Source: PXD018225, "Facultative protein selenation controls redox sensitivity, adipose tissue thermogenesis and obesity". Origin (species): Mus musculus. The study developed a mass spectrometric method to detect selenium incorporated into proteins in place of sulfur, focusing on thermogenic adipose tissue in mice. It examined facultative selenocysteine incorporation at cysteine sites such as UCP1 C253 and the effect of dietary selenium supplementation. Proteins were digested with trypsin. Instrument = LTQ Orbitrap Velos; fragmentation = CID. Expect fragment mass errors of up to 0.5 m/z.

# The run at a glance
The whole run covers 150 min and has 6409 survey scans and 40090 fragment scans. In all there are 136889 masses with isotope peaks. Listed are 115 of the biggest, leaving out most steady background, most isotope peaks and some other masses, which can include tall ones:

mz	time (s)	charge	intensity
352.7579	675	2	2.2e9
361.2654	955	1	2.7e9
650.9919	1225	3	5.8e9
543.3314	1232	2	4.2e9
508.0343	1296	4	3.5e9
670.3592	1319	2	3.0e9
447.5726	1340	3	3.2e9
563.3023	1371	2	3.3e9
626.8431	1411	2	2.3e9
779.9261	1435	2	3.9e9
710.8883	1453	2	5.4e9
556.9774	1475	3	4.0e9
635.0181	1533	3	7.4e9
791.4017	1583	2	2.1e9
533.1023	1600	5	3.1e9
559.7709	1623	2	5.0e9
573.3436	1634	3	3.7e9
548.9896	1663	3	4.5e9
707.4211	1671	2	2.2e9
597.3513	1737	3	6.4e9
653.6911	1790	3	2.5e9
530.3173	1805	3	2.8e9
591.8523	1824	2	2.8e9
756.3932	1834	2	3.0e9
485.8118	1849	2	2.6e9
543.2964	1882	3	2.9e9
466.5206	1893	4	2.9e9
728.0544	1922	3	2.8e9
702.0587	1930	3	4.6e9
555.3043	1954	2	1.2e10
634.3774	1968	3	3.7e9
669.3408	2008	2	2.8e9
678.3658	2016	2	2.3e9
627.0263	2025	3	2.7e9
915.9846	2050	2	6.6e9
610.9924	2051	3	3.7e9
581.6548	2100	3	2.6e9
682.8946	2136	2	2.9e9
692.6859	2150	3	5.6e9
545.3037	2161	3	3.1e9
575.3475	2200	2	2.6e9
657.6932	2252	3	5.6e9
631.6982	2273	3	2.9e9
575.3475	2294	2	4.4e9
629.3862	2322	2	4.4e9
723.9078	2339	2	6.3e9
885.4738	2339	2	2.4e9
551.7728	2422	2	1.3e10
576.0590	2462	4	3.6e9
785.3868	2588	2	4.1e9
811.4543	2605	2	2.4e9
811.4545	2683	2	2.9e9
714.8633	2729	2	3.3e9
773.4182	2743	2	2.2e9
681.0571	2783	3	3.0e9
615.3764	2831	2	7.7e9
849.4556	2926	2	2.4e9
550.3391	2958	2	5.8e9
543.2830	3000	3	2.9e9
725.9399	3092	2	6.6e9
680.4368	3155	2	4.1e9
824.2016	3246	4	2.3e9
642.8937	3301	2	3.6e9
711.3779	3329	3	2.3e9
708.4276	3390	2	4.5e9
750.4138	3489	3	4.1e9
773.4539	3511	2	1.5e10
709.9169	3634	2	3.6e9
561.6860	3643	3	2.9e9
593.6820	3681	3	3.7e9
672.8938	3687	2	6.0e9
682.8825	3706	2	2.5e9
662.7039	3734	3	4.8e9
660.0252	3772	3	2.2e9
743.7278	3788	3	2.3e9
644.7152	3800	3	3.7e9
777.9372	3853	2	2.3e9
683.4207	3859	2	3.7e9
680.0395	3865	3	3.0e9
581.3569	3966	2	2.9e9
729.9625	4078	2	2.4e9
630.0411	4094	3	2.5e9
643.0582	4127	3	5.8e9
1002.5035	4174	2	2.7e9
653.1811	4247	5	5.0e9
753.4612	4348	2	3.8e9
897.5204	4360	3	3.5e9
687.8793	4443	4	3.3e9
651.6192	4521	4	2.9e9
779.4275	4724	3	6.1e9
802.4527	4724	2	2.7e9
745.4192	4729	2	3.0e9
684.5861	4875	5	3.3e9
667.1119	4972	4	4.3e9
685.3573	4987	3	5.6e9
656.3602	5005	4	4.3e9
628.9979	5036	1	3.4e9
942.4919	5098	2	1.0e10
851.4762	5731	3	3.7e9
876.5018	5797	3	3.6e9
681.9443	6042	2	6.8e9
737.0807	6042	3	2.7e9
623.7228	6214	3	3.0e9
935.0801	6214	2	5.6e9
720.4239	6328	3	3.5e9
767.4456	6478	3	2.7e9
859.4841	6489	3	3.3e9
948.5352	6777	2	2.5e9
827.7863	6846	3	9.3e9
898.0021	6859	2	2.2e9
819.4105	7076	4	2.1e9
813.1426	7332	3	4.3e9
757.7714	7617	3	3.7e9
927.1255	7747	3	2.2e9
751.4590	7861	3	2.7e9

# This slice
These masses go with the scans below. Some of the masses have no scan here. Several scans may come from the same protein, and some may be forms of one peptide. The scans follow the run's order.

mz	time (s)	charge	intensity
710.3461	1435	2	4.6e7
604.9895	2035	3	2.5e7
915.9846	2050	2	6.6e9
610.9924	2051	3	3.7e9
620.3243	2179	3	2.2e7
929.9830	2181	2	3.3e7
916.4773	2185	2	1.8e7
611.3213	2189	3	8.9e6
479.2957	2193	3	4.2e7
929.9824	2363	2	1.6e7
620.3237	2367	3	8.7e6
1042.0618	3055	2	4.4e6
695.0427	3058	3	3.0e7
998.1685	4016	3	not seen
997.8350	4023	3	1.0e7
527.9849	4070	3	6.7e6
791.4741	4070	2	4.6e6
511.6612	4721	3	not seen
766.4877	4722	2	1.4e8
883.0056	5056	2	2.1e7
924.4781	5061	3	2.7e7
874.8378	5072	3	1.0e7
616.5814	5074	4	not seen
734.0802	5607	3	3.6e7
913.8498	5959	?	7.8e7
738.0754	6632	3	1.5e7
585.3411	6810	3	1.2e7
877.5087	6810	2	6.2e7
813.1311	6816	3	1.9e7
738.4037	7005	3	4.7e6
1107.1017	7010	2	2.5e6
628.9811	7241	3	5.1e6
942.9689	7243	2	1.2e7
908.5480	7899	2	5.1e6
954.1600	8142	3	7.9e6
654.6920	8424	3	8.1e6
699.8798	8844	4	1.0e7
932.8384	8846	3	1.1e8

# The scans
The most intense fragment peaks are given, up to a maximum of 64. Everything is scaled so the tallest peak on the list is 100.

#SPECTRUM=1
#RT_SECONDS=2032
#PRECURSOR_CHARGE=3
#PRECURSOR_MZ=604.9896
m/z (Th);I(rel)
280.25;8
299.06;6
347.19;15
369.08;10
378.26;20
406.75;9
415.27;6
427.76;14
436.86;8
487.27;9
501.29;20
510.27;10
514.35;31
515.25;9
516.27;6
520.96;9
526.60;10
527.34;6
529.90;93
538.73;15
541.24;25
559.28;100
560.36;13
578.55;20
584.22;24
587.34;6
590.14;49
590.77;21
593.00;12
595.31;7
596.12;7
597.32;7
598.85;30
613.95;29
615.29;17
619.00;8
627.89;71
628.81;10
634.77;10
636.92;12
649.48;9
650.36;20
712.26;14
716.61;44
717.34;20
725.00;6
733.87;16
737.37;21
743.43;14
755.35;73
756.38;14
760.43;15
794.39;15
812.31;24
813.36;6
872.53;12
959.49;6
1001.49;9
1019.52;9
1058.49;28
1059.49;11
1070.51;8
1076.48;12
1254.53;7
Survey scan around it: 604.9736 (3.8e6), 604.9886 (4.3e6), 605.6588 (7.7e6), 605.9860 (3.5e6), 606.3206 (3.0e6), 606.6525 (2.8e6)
Candidates, best first:
1. [+229.1629]-NAVTQE[-18.0106]FGPVPDTAR, 85%
Protein: Aconitate hydratase, mitochondrial (Aco2, Q99KI0)
Peak labels: y5++ (280.25); y3 (347.19); y7++ (378.26); y8++ (406.75); b2 (415.27); b7++ (501.29); b3 (514.35); b3 iso1 (515.25); b8-H2O++ (520.96); b8++ (529.90); y5-H2O (541.24); y5 (559.28); y5 iso1 (560.36); b9++ (578.55); a4 (587.34); y11-H2O++ (590.77); b4-H2O (597.32); b4 (615.29); b10-H2O++ (619.00); b10++ (627.89); y12++ (650.36); b12-H2O++ (725.00); b12++ (733.87); y7-H2O (737.37); b5 (743.43); y7 (755.35); y7 iso1 (756.38); y8-H2O (794.39); y8 (812.31); y8 iso1 (813.36); y9 (959.49); b7 (1001.49); b8 (1058.49); b8 iso1 (1059.49); y10 (1070.51); b10 (1254.53)

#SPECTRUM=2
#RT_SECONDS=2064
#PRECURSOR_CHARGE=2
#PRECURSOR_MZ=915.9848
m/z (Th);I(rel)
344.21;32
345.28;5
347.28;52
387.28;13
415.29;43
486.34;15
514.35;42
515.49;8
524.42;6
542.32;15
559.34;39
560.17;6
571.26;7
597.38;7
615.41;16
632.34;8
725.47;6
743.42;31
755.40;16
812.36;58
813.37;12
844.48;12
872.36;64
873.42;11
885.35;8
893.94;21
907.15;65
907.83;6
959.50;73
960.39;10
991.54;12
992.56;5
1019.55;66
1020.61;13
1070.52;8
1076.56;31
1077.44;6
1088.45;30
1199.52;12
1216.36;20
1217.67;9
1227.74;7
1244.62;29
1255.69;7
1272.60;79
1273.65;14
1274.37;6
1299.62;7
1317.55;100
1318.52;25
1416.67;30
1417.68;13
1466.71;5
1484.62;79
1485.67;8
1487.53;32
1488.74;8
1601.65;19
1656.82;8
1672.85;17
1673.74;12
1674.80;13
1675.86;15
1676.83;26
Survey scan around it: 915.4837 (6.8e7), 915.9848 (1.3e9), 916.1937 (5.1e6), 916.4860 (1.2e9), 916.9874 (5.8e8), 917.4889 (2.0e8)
Against scan 1, the neutral mass is about 18.01 Da heavier. Shared peaks include scan 1's b3, b4, b5, y3, y5, y7, y8 and y9. Shifted by that mass: that scan's b7 to 1019.55, b8 to 1076.56, b10 to 1272.60, y10 to 1088.45.
Candidates, best first:
1. [+229.1629]-NAVTQEFGPVPDTAR, 99%
Protein: Aconitate hydratase, mitochondrial (Aco2, Q99KI0)
Peak labels: b1 (344.21); y3 (347.28); a2 (387.28); b2 (415.29); a3 (486.34); b3 (514.35); b3 iso1 (515.49); y5-NH3 (542.32); y5 (559.34); y5 iso1 (560.17); b4-H2O (597.38); b4 (615.41); b5-H2O (725.47); b5 (743.42); y7 (755.40); y8 (812.36); y8 iso1 (813.37); a6 (844.48); b6 (872.36); b6 iso1 (873.42); parent-H2O++ (907.15); y9 (959.50); y9 iso1 (960.39); a7 (991.54); b7 (1019.55); b7 iso1 (1020.61); y10-H2O (1070.52); b8 (1076.56); b8 iso1 (1077.44); y10 (1088.45); y11-NH3 (1199.52); y11 (1216.36); a10 (1244.62); b10-NH3 (1255.69); b10 (1272.60); b10 iso1 (1273.65); y12-H2O (1299.62); y12 (1317.55); y12 iso1 (1318.52); y13 (1416.67); y13 iso1 (1417.68); b12-H2O (1466.71); b12 (1484.62); b12 iso1 (1485.67); y14 (1487.53); b14 (1656.82)

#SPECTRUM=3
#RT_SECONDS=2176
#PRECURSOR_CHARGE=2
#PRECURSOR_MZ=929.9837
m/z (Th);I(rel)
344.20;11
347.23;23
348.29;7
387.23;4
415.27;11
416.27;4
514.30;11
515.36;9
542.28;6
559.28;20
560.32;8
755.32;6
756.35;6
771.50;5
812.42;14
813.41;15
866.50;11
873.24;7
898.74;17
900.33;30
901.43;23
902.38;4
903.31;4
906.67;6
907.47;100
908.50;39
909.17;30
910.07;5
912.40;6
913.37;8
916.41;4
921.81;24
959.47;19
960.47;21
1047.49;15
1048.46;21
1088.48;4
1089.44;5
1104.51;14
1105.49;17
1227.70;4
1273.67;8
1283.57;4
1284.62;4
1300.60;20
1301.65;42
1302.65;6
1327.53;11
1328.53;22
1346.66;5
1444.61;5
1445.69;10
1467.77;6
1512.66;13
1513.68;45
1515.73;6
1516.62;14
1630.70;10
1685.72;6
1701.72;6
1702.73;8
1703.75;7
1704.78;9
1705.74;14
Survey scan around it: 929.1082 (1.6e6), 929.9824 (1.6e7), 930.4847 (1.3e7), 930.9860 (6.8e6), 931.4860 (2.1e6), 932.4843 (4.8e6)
Against scan 2, the neutral mass is about 28.00 Da heavier. The peaks in common include that scan's b2, b3, y3, y5, y7, y8, y9 and y10. Moved by the same mass: that scan's b5 to 771.50, b6 to 900.33, b7 to 1047.49, b8 to 1104.51, b10 to 1300.60.
Candidates, best first:
1. [+229.1629]-NAVT[+27.9949]QEFGPVPDTAR, 85%
Protein: Aconitate hydratase, mitochondrial (Aco2, Q99KI0)
Peak labels: b1 (344.20); y3 (347.23); a2 (387.23); b2 (415.27); b3 (514.30); y5-NH3 (542.28); y5 (559.28); y5 iso1 (560.32); y7 (755.32); b5 (771.50); y8 (812.42); b6 (900.33); y9 (959.47); b7 (1047.49); y10 (1088.48); b8 (1104.51); b10-NH3 (1283.57); b10 (1300.60); y12-H2O (1327.53); y12-NH3 (1328.53); y13 (1444.61); b12 (1512.66); y14 (1515.73)

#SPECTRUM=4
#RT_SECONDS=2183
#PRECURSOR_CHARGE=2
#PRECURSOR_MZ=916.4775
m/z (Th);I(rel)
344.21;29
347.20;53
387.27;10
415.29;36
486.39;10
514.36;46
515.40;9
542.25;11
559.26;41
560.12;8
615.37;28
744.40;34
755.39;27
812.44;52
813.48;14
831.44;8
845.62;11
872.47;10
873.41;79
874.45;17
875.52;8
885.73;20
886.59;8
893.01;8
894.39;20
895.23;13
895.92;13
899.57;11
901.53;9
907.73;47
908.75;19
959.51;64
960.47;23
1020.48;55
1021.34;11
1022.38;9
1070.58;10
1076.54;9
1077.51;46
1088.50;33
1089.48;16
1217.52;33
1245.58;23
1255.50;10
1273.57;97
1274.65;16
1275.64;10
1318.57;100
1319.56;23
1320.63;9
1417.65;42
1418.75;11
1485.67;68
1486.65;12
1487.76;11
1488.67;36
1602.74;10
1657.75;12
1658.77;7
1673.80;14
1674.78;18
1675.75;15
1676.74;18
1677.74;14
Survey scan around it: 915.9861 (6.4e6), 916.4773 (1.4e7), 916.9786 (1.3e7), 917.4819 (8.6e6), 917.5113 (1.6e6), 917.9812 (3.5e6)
Compared with scan 2, this peptide measures about 0.99 Da heavier. Recurring here: scan 2's b3, b4, y3, y5, y7, y8, y9 and y10.
Candidates, best first:
1. [+229.1629]-NAVTQ[+0.9840]EFGPVPDTAR, 99%
Protein: Aconitate hydratase, mitochondrial (Aco2, Q99KI0)
Peak labels: b1 (344.21); y3 (347.20); a2 (387.27); b2 (415.29); a3 (486.39); b3 (514.36); b3 iso1 (515.40); y5-NH3 (542.25); y5 (559.26); y5 iso1 (560.12); b4 (615.37); b5 (744.40); y7 (755.39); y8 (812.44); y8 iso1 (813.48); b6 (873.41); b6 iso1 (874.45); parent-H2O++ (907.73); y9 (959.51); y9 iso1 (960.47); b7 (1020.48); b7 iso1 (1021.34); y10-H2O (1070.58); b8 (1077.51); y10 (1088.50); y10 iso1 (1089.48); y11 (1217.52); b10 (1273.57); b10 iso1 (1274.65); y12 (1318.57); y12 iso1 (1319.56); y13 (1417.65); y13 iso1 (1418.75); b12 (1485.67); b12 iso1 (1486.65); y14 (1488.67); b14 (1657.75); b14 iso1 (1658.77)

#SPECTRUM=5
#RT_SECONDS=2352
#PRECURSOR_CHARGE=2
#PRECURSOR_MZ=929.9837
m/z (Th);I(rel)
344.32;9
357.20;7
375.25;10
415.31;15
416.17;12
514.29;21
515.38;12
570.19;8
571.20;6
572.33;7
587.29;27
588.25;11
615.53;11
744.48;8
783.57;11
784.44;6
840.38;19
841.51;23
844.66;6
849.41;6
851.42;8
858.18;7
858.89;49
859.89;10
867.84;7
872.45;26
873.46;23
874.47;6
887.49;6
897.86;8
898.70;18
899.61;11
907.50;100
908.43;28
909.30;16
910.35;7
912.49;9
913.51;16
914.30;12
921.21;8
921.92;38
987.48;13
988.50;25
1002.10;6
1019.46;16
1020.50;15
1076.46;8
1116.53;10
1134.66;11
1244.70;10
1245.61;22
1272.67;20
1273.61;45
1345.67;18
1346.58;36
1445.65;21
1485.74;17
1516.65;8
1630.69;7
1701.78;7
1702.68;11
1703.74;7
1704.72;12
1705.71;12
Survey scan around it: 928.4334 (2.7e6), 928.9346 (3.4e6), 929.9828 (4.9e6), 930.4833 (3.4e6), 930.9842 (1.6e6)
Same precursor as scan 3, but 3 min later. A modification may sit on another residue here, which would move the fragments between the two sites. Recurring here: scan 3's b1, b2 and b3.
Candidates, best first:
1. [+229.1629]-NAVTQEFGPVPDT[+27.9949]AR, 85%
Protein: Aconitate hydratase, mitochondrial (Aco2, Q99KI0)
Peak labels: b1 (344.32); y3-H2O (357.20); y3 (375.25); b2 (415.31); b3 (514.29); y5-NH3 (570.19); y5 (587.29); y5 iso1 (588.25); b4 (615.53); y8 (840.38); b6 (872.45); parent-H2O++ (921.21); parent-NH3++ (921.92); y9 (987.48); b7 (1019.46); b8 (1076.46); y10 (1116.53); y11 or a10 (1244.70); b10 (1272.67); y12 (1345.67)

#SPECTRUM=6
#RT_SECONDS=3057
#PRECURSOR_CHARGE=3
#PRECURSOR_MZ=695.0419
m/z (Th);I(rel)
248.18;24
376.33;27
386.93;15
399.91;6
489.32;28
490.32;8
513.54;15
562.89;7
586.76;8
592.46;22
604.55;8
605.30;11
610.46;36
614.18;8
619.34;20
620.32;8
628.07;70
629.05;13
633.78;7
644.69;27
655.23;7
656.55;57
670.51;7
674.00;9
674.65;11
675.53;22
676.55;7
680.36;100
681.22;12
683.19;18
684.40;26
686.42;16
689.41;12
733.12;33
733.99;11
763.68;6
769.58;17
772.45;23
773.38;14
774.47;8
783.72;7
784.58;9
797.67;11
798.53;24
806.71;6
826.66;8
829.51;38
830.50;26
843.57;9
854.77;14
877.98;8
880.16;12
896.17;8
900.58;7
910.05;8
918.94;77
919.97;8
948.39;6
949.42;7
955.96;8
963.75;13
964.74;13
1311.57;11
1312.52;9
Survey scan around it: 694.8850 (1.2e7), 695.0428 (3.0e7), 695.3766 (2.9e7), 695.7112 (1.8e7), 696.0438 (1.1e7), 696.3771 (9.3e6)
Candidates, best first:
1. [+229.1629]-C[+125.0477]TTDHISAAGPWLK[+229.1629], 99%
Protein: Aconitate hydratase, mitochondrial (Aco2, Q99KI0)
Peak labels: y1 (376.33); y4++ (386.93); y2 (489.32); y2 iso1 (490.32); b6++ (513.54); y9++ (586.76); b8++ (592.46); b9++ (628.07); y10++ (655.23); b10++ (656.55); y3 (675.53); y3 iso1 (676.55); parent-H2O+++ (689.41); y4 (772.45); y4 iso1 (773.38); y5 (829.51); y5 iso1 (830.50); b13++ (854.77); y6 (900.58); b10 (1311.57); b10 iso1 (1312.52)

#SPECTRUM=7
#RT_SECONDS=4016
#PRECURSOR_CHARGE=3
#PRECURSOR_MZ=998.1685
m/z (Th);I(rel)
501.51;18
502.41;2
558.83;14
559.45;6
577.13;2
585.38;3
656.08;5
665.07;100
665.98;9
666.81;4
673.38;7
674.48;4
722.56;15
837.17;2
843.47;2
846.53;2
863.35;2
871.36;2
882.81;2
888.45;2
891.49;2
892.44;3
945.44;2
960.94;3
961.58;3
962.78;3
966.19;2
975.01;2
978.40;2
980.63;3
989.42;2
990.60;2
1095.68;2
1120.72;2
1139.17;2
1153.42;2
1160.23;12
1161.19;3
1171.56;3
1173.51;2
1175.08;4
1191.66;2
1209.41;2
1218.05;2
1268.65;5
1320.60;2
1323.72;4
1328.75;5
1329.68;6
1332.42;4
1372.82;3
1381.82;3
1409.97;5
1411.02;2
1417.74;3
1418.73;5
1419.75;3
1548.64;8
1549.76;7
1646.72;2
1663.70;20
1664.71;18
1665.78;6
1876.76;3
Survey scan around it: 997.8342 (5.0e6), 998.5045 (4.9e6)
Candidates, best first:
1. [+229.1629]-VQTDAFVSNELDDPDDLQC[+125.0477]K[+229.1629]R as its M+1 isotope, 95%
Protein: Translation initiation factor eIF2B subunit delta (Eif2b4, Q61749)
Peak labels: y5++ (501.51); y6++ (558.83); y8++ (665.07); b4 (673.38); y9++ (722.56); b6 (891.49); y17++ (1160.23); b9 (1191.66); b10 (1320.60); y8 (1328.75); y20++ (1332.42); b12 (1548.64); b12 iso1 (1549.76); b13 (1663.70); b13 iso1 (1664.71)

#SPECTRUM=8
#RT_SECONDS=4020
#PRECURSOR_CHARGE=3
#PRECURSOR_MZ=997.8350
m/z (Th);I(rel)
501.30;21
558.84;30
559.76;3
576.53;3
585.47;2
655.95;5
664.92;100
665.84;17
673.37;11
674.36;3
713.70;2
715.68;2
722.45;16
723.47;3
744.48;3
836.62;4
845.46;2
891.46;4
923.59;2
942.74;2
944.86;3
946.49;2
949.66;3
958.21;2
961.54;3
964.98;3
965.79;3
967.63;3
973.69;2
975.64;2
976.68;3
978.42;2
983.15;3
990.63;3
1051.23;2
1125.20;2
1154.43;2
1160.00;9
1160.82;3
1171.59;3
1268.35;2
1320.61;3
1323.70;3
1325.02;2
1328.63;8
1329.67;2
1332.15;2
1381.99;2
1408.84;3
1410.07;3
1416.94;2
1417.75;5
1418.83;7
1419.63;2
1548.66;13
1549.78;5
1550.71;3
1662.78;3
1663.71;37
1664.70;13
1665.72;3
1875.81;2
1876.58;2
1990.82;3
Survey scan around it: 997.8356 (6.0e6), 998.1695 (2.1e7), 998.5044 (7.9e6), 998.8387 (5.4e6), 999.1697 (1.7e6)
Candidates, best first:
1. [+229.1629]-VQTDAFVSNELDDPDDLQC[+125.0477]K[+229.1629]R, 99%
Protein: Translation initiation factor eIF2B subunit delta (Eif2b4, Q61749)
Peak labels: y5++ (501.30); y6++ (558.84); y8++ (664.92); b4 (673.37); b4 iso1 (674.36); y9++ (722.45); b5 (744.48); y11++ (836.62); b6 (891.46); b7 (990.63); y17++ (1160.00); b10 (1320.61); y8 (1328.63); y8 iso1 (1329.67); y20++ (1332.15); b12 (1548.66); b12 iso1 (1549.78); b13 (1663.71); b13 iso1 (1664.70); b15 (1875.81); b16 (1990.82)

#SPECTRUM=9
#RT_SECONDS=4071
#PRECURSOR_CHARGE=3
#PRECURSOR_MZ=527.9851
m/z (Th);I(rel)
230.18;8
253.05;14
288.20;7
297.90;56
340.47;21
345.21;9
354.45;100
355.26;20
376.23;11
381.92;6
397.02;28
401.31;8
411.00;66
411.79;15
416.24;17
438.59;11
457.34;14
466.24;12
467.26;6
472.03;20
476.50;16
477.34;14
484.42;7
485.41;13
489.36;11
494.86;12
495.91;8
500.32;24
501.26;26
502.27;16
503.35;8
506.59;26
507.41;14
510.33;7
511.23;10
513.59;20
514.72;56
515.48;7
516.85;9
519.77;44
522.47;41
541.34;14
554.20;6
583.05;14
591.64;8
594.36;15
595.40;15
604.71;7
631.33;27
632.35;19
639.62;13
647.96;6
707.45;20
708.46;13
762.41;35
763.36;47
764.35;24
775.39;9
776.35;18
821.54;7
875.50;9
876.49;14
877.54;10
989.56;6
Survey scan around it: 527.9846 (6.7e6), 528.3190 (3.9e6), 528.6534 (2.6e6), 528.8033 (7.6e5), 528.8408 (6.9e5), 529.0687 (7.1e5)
Candidates, best first:
1. [+229.1629]-HVQIIMETLLR, 99%
Protein: Dedicator of cytokinesis protein 1 (Dock1, Q8BUR4)
Peak labels: y2 (288.20); b3++ (297.90); b4++ (354.45); y6++ (381.92); y3 (401.31); b5++ (411.00); y7++ (438.59); b2 (466.24); b6++ (476.50); y4-H2O (484.42); y8++ (494.86); b8++ (591.64); b3 (594.36); y5 (631.33); b9++ (647.96); b4 (707.45); y6 (762.41); y7 (875.50)

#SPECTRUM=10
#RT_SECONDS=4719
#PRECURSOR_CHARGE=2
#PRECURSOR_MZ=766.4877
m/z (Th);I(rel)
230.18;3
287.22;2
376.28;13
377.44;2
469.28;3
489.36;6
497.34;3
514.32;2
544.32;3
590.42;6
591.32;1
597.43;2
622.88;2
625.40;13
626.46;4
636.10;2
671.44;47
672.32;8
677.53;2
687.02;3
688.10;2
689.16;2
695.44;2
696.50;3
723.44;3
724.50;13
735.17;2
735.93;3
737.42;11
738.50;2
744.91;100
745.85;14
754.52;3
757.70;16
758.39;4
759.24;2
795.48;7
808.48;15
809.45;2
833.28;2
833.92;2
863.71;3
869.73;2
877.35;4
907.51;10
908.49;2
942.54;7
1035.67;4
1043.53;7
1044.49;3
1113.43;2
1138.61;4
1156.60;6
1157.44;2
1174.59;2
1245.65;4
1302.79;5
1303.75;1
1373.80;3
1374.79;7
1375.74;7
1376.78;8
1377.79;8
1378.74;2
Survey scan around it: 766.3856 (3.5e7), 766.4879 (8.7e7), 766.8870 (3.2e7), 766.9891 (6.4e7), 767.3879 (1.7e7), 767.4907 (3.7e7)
Candidates, best first:
1. [+229.1629]-GPLQVAFTIK[+229.1629], 99%
Protein: NADPH:adrenodoxin oxidoreductase, mitochondrial (Fdxr, Q61578)
Peak labels: b1 (287.22); y1 (376.28); y1 iso1 (377.44); a3 (469.28); y2 (489.36); b3 (497.34); y3 (590.42); y3 iso1 (591.32); b4 (625.40); b4 iso1 (626.46); a5 (696.50); b5 (724.50); y4 (737.42); y4 iso1 (738.50); parent-H2O++ (757.70); b6 (795.48); y5 (808.48); y5 iso1 (809.45); y6 (907.51); y6 iso1 (908.49); b7 (942.54); y7 (1035.67); b8 (1043.53); b8 iso1 (1044.49); b9-H2O (1138.61); b9 (1156.60); b9 iso1 (1157.44); y9 (1245.65)

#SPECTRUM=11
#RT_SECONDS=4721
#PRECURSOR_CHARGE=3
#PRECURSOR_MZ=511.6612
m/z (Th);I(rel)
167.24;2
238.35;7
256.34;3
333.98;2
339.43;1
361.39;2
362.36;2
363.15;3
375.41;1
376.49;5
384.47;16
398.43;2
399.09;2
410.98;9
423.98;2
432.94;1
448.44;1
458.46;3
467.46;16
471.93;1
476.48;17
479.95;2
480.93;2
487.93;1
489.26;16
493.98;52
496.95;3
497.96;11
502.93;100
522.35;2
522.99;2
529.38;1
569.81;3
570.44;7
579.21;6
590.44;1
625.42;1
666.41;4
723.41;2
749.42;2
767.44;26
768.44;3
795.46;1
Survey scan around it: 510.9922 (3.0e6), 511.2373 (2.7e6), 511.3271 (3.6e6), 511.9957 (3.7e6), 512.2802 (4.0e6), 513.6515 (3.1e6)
Candidates, best first:
1. [+229.1629]-GPLQVAFTIK[+229.1629] as its M+1 isotope, 90%
Protein: NADPH:adrenodoxin oxidoreductase, mitochondrial (Fdxr, Q61578)
Peak labels: y1 (376.49); b2 (384.47); b6++ (398.43); y2 (489.26); b8++ (522.35)

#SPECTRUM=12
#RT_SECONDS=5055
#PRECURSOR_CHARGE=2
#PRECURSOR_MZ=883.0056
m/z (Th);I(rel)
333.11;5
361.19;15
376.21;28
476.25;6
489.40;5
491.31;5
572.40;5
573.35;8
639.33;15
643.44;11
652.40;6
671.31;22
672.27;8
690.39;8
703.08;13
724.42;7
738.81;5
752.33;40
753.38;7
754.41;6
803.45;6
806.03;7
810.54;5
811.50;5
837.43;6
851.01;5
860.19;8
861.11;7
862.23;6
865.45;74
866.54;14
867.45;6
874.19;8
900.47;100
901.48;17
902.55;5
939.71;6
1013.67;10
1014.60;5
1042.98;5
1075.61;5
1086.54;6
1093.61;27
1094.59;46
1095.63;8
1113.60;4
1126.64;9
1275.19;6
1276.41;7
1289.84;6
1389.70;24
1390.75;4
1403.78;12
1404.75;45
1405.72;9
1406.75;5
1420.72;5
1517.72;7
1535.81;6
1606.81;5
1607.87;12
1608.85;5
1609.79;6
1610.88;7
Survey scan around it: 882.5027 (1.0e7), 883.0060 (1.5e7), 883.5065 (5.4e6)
Candidates, best first:
1. [+229.1629]-DMYLIPLGAADK[+229.1629], 98%
Protein: PHD finger protein 3 (Phf3, B2RQG2)
Peak labels: y1 (376.21); b2 (476.25); y2 (491.31); b3 (639.33); y5 (690.39); a4 (724.42); b4 (752.33); b4 iso1 (753.38); y6 (803.45); a5 (837.43); b5 (865.45); b5 iso1 (866.54); y7 (900.47); y7 iso1 (901.48); y8 (1013.67); y8 iso1 (1014.60); b7 (1075.61); y9 (1126.64); y10 (1289.84); b11 (1389.70); b11 iso1 (1390.75); y11-NH3 (1403.78); y11 (1420.72)

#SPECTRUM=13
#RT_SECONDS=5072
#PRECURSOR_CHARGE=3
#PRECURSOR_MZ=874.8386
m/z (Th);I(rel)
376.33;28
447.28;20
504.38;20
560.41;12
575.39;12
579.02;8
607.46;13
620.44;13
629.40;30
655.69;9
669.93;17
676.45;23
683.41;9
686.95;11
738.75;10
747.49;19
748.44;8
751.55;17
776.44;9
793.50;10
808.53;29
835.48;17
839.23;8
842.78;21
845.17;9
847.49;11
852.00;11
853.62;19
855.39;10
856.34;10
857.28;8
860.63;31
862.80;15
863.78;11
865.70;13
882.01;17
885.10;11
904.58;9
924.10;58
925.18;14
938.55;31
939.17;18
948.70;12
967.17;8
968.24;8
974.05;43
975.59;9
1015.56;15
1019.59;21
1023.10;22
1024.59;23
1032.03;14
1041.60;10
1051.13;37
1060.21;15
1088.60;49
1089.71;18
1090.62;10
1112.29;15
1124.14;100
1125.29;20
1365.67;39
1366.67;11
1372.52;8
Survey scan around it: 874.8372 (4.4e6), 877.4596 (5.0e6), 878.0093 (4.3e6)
Candidates, best first:
1. [+229.1629]-AK[+229.1629]D[-18.0106]INQEVYNFLATAGAK[+229.1629], 60%
2. [+229.1629]-AK[+229.1629]DINQE[-18.0106]VYNFLATAGAK[+229.1629], 25%
Protein: Aconitate hydratase, mitochondrial (Aco2, Q99KI0)
Peak labels (top candidate): y1 (376.33); y2 (447.28); y3 (504.38); y4 (575.39); b7++ (620.44); b8++ (669.93); y5 (676.45); y6 (747.49); y6 iso1 (748.44); b9++ (751.55); b10++ (808.53); y7 (860.63); b11++ (882.01); b12++ (938.55); b13++ (974.05); b14-H2O++ (1015.56); b14++ (1024.59); b15-H2O++ (1051.13); b15++ (1060.21); b16++ (1088.60); b17++ (1124.14)

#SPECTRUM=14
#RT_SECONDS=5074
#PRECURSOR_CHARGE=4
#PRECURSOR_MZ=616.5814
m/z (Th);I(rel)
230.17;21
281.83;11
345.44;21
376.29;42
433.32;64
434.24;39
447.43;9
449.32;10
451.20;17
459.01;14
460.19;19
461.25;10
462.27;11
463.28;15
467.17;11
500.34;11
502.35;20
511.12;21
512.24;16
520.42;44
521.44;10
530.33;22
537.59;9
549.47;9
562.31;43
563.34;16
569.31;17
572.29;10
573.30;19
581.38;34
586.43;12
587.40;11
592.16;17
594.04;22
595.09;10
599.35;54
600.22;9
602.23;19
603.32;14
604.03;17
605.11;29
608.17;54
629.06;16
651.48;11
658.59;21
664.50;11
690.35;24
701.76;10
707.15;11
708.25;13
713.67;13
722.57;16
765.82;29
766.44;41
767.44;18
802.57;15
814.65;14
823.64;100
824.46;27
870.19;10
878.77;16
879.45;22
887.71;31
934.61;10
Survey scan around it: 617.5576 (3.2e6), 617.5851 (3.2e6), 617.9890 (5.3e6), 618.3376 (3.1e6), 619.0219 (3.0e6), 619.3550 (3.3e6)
Candidates, best first:
1. [+229.1629]-GFQQQDSQELLHHLLDAVR, 99%
Protein: Ubiquitin carboxyl-terminal hydrolase 45 (Usp45, Q8K387)
Peak labels: y4 (460.19); y9++ (537.59); b3 (562.31); b3 iso1 (563.34); y5 (573.30); y10++ (594.04); y11++ (658.59); b4 (690.35); y12++ (722.57); y13++ (765.82); y14++ (823.64); y15++ (887.71)

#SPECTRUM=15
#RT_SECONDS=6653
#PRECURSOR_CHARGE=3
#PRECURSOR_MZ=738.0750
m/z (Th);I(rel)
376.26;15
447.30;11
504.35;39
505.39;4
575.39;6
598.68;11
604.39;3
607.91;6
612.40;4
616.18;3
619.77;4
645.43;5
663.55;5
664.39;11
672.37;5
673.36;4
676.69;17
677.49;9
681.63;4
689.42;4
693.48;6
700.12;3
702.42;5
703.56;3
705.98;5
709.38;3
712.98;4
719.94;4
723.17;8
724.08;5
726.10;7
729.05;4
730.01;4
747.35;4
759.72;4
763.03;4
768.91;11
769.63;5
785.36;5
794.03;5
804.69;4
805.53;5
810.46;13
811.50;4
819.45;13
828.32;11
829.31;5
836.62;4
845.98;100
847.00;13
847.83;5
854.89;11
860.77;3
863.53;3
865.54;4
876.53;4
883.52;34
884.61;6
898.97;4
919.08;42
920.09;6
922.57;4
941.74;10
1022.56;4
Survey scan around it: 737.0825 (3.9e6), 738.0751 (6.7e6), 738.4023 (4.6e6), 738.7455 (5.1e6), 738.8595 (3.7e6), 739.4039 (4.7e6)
Candidates, best first:
1. [+229.1629]-DINQEVYNFLATAGAK[+229.1629], 90%
Protein: Aconitate hydratase, mitochondrial (Aco2, Q99KI0)
Peak labels: y1 (376.26); y2 (447.30); y3 (504.35); y3 iso1 (505.39); y4 (575.39); b9++ (676.69); b11++ (768.91); b12-H2O++ (810.46); b12++ (819.45); b13-H2O++ (845.98); b13++ (854.89); b14++ (883.52); b15++ (919.08)

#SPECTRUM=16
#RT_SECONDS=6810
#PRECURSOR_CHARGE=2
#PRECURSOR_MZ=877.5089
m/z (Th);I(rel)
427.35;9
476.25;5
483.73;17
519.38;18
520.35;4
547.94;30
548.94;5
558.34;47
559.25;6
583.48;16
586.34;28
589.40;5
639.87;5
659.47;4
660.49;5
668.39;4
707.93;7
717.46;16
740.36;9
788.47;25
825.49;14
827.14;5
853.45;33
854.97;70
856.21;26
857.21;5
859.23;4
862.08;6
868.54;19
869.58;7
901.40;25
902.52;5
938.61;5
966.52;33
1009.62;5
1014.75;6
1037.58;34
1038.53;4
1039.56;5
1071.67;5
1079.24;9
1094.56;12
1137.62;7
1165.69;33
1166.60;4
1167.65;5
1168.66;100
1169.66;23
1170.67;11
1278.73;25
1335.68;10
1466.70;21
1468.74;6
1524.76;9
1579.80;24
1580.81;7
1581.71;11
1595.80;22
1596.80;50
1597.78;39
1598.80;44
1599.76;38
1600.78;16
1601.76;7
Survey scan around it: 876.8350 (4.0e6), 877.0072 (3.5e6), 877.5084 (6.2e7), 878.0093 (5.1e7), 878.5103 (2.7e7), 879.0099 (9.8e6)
Candidates, best first:
1. C[+125.0477]K[+229.1629]PGLLAGALGMLR, 98%
Protein: AP-5 complex subunit beta-1 (Ap5b1, Q3TAP4)
Peak labels: y4 (476.25); b7++ (519.38); b8++ (547.94); a2 (558.34); b9++ (583.48); b2 (586.34); y5 (589.40); b10++ (639.87); y6 (660.49); b11++ (668.39); y7 (717.46); b4 (740.36); y8 (788.47); a5 (825.49); b5 (853.45); parent-H2O++ (868.54); y9 (901.40); y9 iso1 (902.52); a6 (938.61); b6 (966.52); a7 (1009.62); b7 (1037.58); b7 iso1 (1038.53); y11 (1071.67); b8 (1094.56); a9 (1137.62); b9 (1165.69); b9 iso1 (1166.60); y12 (1168.66); y12 iso1 (1169.66); b10 (1278.73); b11 (1335.68); b12 (1466.70); b13 (1579.80); b13 iso1 (1580.81)

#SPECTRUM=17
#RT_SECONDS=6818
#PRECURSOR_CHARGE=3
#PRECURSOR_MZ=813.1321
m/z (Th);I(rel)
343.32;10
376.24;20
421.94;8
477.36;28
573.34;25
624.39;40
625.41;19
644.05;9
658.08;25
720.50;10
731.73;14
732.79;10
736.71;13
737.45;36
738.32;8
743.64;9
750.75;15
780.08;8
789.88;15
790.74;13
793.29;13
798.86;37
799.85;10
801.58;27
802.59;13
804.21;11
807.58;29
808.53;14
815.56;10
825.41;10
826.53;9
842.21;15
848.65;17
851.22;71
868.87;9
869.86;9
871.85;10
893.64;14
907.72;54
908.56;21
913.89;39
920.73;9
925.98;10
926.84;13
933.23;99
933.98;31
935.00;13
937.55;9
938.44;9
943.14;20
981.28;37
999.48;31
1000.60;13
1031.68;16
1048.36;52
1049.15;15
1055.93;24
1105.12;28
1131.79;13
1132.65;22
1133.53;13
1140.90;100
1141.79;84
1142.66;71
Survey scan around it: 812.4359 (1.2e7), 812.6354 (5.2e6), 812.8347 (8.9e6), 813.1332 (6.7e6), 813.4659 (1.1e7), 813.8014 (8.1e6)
Candidates, best first:
1. [+229.1629]-ITELRPFNNWEALFTK[+229.1629], 99%
Protein: SWI/SNF-related matrix-associated actin-dependent regulator of chromatin subfamily A containing DEAD/H box 1 (Smarcad1, Q04692)
Peak labels: b1 (343.32); y1 (376.24); b5++ (421.94); y2 (477.36); b3 (573.34); y3 (624.39); y3 iso1 (625.41); b9++ (658.08); y4 (737.45); y4 iso1 (738.32); y11++ (798.86); y5 (808.53); b11++ (815.56); b12++ (851.22); b13++ (907.72); y13++ (933.23); y6 (937.55); b14++ (981.28); b15++ (1031.68); y15++ (1048.36)

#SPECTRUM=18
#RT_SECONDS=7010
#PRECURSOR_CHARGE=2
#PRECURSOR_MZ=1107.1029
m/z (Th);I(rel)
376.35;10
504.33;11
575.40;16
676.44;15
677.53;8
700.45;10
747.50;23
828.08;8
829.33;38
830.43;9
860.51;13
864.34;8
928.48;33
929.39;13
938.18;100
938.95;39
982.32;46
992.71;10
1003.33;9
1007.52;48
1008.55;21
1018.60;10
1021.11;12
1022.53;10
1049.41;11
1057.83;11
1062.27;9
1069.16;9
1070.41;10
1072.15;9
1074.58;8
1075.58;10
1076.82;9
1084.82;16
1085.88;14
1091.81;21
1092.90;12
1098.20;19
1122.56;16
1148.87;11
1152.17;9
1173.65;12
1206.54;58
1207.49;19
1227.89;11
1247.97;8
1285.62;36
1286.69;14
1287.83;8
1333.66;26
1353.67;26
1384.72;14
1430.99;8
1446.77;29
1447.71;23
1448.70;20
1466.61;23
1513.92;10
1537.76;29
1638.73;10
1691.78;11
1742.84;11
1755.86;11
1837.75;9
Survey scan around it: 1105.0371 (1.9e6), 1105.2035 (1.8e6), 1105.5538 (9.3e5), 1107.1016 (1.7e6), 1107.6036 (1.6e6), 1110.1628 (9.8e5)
Relative to scan 15, the neutral mass is about 0.99 Da heavier. Recurring here: that scan's y1, y3 and y4.
Candidates, best first:
1. [+229.1629]-DINQEVYN[+0.9840]FLATAGAK[+229.1629], 99%
Protein: Aconitate hydratase, mitochondrial (Aco2, Q99KI0)
Peak labels: y1 (376.35); y3 (504.33); y4 (575.40); y5 (676.44); y5 iso1 (677.53); b4 (700.45); y6 (747.50); b5 (829.33); b5 iso1 (830.43); y7 (860.51); b6 (928.48); b6 iso1 (929.39); y8 (1007.52); y8 iso1 (1008.55); b7-NH3 (1074.58); parent-H2O++ (1098.20); y9 (1122.56); b8 (1206.54); b8 iso1 (1207.49); y10 (1285.62); y10 iso1 (1286.69); b9 (1353.67); y11 (1384.72); b10 (1466.61); y12 (1513.92); b11 (1537.76); b12 (1638.73); b13-H2O (1691.78); y14 (1755.86); b15 (1837.75)

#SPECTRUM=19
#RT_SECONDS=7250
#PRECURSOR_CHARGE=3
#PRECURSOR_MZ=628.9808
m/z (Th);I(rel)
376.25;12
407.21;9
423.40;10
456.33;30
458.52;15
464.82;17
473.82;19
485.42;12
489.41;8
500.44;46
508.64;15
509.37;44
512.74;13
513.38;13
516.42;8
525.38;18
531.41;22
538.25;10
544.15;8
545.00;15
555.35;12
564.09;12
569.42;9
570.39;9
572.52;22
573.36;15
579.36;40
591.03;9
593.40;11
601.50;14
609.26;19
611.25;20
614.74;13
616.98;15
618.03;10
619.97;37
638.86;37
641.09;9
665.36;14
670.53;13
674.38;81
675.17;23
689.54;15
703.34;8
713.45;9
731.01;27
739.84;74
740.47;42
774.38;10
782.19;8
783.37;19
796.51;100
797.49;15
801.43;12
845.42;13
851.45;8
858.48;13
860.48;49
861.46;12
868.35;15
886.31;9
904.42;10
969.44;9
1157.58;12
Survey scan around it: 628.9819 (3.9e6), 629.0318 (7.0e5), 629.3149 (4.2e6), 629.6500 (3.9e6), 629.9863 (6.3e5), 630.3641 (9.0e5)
Candidates, best first:
1. [+229.1629]-VAMQDATAQMAMLQF, 90%
Protein: Aconitate hydratase, mitochondrial (Aco2, Q99KI0)
Peak labels: y3 (407.21); b7++ (473.82); b8-H2O++ (500.44); b8++ (509.37); b3-H2O (513.38); b3 (531.41); y4 (538.25); y5 (609.26); b10++ (638.86); b11++ (674.38); b12++ (739.84); y6 (740.47); b5 (774.38); b13++ (796.51); b6 (845.42); b14++ (860.48); y7 (868.35)

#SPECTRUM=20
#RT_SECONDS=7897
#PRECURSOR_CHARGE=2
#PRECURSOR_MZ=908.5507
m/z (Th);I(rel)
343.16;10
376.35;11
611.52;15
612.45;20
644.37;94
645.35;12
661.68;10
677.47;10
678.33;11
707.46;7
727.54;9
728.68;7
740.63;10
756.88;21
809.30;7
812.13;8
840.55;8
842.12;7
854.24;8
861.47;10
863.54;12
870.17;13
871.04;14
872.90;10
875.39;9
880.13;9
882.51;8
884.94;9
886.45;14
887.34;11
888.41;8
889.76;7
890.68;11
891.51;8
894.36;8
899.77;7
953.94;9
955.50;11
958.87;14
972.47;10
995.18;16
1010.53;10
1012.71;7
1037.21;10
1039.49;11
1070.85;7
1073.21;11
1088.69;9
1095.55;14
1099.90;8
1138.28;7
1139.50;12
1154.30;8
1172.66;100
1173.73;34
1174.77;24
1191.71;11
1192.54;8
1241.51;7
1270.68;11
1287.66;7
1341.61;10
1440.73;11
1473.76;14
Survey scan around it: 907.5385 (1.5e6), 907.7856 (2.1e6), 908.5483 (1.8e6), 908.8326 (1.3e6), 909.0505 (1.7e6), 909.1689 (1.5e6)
Candidates, best first:
1. [+229.1629]-IWDPVLSVMAVK[+229.1629], 99%
Protein: Stomatin-like protein 1 (Stoml1, Q8CI66)
Peak labels: b1 (343.16); y1 (376.35); b3 or y10++ (644.37); y4 (677.47); b5 (840.55); y6 (863.54); a7 (1012.71); b8 (1139.50); y9 (1172.66); y9 iso1 (1173.73); b9 (1270.68); y10 (1287.66); b10 (1341.61); b11 (1440.73); y11 (1473.76)

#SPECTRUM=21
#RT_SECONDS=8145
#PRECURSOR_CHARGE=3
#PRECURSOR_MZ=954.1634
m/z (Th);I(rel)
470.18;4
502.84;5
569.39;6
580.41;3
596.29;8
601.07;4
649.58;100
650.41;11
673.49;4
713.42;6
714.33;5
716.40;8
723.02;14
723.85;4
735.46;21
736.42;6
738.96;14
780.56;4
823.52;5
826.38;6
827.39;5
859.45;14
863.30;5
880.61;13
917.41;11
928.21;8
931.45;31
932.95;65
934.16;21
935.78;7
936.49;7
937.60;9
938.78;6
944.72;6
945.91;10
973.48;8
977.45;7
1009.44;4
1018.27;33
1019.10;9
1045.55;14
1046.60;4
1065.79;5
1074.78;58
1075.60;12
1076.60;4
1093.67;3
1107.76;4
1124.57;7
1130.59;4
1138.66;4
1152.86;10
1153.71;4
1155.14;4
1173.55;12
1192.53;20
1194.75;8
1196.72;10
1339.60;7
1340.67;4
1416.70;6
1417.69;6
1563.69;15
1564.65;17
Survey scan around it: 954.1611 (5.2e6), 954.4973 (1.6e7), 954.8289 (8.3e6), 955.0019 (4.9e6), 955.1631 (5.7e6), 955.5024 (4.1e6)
Candidates, best first:
1. C[+125.0477]LQSGVLFQDEAFPPVSHSLGFK[+229.1629], 99%
Protein: Calpain-1 catalytic subunit (Capn1, O35350)
Peak labels: b3 (470.18); y7++ (502.84); y3 (580.41); b5-H2O (596.29); y9++ (601.07); y10++ (649.58); b6 (713.42); y11++ (723.02); y5 (780.56); b7 (826.38); y14++ (880.61); y6 (917.41); y15++ (944.72); b8 (973.48); y16++ (1018.27); y17++ (1074.78); y19++ (1152.86); b12 (1416.70); b12 iso1 (1417.69); b13 (1563.69); b13 iso1 (1564.65)

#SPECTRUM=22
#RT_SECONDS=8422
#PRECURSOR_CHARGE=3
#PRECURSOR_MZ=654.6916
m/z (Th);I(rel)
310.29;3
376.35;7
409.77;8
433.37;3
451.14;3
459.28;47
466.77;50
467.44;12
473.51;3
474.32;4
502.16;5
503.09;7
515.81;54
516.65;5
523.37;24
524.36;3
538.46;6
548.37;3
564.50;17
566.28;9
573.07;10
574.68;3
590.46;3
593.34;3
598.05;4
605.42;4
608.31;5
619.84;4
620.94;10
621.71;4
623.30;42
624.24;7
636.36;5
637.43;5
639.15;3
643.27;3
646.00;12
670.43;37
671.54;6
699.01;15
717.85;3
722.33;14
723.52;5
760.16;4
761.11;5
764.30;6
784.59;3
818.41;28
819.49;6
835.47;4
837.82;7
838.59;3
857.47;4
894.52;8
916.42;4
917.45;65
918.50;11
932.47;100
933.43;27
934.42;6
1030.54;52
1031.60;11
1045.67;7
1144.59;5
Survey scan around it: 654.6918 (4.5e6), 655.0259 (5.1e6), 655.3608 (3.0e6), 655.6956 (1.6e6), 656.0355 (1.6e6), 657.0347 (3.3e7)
Candidates, best first:
1. [+229.1629]-TDDWAVLPLVGDYLR, 99%
Protein: AP-5 complex subunit beta-1 (Ap5b1, Q3TAP4)
Peak labels: b6++ (459.28); y8++ (466.77); b7++ (515.81); y9++ (523.37); y4-H2O (548.37); b8++ or y10-NH3++ (564.50); y4 (566.28); y10++ (573.07); y11++ (608.31); b9++ (620.94); y5 (623.30); y5 iso1 (624.24); b10++ (670.43); b11++ (699.01); y6 (722.33); y6 iso1 (723.52); b5 (818.41); b5 iso1 (819.49); y7 (835.47); b14++ (894.52); b6 (917.45); b6 iso1 (918.50); y8 (932.47); y8 iso1 (933.43); b7 (1030.54); b7 iso1 (1031.60); y9 (1045.67); y10 (1144.59)

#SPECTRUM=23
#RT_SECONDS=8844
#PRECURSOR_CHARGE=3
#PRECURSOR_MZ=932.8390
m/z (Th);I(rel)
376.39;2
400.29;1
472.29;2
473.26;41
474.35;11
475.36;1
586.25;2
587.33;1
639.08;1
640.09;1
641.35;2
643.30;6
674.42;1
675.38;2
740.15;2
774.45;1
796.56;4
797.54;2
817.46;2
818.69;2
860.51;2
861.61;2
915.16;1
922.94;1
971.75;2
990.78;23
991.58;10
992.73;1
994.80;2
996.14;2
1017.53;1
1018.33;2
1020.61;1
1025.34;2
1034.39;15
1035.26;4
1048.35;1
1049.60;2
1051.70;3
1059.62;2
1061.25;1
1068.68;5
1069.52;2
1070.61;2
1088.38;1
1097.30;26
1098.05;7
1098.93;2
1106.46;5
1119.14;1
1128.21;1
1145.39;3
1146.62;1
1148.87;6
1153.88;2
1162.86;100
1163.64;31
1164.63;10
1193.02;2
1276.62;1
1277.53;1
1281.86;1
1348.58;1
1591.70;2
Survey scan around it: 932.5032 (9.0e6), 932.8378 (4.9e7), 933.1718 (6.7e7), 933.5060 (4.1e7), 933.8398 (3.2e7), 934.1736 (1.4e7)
Candidates, best first:
1. [+229.1629]-VAMQDATAQMAMLQFISSGLPK[+229.1629], 90%
Protein: Aconitate hydratase, mitochondrial (Aco2, Q99KI0)
Peak labels: y1 (376.39); y2 (473.26); y2 iso1 (474.35); y4 (643.30); b13++ (796.56); b16++ (990.78); b17++ (1034.39); b18-H2O++ (1068.68); b19-H2O++ (1097.30); b19++ (1106.46); b9 (1145.39); b20++ (1162.86); b13 (1591.70)

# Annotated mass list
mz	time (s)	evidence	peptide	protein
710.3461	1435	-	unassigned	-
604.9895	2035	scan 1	[+229.1629]-NAVTQE[-18.0106]FGPVPDTAR	Aco2
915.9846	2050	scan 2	[+229.1629]-NAVTQEFGPVPDTAR	Aco2
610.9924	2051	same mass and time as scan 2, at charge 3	[+229.1629]-NAVTQEFGPVPDTAR	Aco2
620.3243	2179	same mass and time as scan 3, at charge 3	[+229.1629]-NAVT[+27.9949]QEFGPVPDTAR	Aco2
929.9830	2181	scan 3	[+229.1629]-NAVT[+27.9949]QEFGPVPDTAR	Aco2
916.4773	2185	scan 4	[+229.1629]-NAVTQ[+0.9840]EFGPVPDTAR	Aco2
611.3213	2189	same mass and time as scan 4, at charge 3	[+229.1629]-NAVTQ[+0.9840]EFGPVPDTAR	Aco2
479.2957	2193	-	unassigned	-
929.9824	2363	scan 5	[+229.1629]-NAVTQEFGPVPDT[+27.9949]AR	Aco2
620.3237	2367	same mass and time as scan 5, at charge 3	[+229.1629]-NAVTQEFGPVPDT[+27.9949]AR	Aco2
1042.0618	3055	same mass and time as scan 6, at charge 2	[+229.1629]-C[+125.0477]TTDHISAAGPWLK[+229.1629]	Aco2
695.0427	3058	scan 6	[+229.1629]-C[+125.0477]TTDHISAAGPWLK[+229.1629]	Aco2
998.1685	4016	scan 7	[+229.1629]-VQTDAFVSNELDDPDDLQC[+125.0477]K[+229.1629]R as its M+1 isotope	Eif2b4
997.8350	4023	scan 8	[+229.1629]-VQTDAFVSNELDDPDDLQC[+125.0477]K[+229.1629]R	Eif2b4
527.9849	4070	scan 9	[+229.1629]-HVQIIMETLLR	Dock1
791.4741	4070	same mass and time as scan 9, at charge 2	[+229.1629]-HVQIIMETLLR	Dock1
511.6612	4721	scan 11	[+229.1629]-GPLQVAFTIK[+229.1629] as its M+1 isotope	Fdxr
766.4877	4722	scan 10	[+229.1629]-GPLQVAFTIK[+229.1629]	Fdxr
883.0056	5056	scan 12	[+229.1629]-DMYLIPLGAADK[+229.1629]	Phf3
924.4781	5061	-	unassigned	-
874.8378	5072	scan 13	[+229.1629]-AK[+229.1629]D[-18.0106]INQEVYNFLATAGAK[+229.1629] (site uncertain)	Aco2
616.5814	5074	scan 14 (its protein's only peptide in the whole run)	[+229.1629]-GFQQQDSQELLHHLLDAVR	Usp45 (rests on one peptide)
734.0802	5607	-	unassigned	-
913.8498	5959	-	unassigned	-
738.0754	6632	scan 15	[+229.1629]-DINQEVYNFLATAGAK[+229.1629]	Aco2
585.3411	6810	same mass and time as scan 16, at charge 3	C[+125.0477]K[+229.1629]PGLLAGALGMLR	Ap5b1
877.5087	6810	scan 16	C[+125.0477]K[+229.1629]PGLLAGALGMLR	Ap5b1
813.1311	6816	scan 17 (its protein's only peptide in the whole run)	[+229.1629]-ITELRPFNNWEALFTK[+229.1629]	Smarcad1 (rests on one peptide)
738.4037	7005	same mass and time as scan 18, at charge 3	[+229.1629]-DINQEVYN[+0.9840]FLATAGAK[+229.1629]	Aco2
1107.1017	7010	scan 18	[+229.1629]-DINQEVYN[+0.9840]FLATAGAK[+229.1629]	Aco2
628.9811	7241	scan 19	[+229.1629]-VAMQDATAQMAMLQF	Aco2
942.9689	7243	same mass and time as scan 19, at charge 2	[+229.1629]-VAMQDATAQMAMLQF	Aco2
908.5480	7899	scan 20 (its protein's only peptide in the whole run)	[+229.1629]-IWDPVLSVMAVK[+229.1629]	Stoml1 (rests on one peptide)
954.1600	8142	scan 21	C[+125.0477]LQSGVLFQDEAFPPVSHSLGFK[+229.1629]	Capn1
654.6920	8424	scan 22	[+229.1629]-TDDWAVLPLVGDYLR	Ap5b1
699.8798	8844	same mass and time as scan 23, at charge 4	[+229.1629]-VAMQDATAQMAMLQFISSGLPK[+229.1629]	Aco2
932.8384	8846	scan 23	[+229.1629]-VAMQDATAQMAMLQFISSGLPK[+229.1629]	Aco2

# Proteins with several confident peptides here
- Scans 1, 2, 3, 4, 5, 6, 13, 15, 18, 19 and 23: 6 peptides of Aconitate hydratase, mitochondrial (Aco2, Q99KI0). These scans cover residues 96-117, 143-160, 592-605 and 634-648 of its 780 residues.
- Scans 16 and 22: 2 peptides of AP-5 complex subunit beta-1 (Ap5b1, Q3TAP4). These scans cover residues 160-173 and 857-871 of its 876 residues.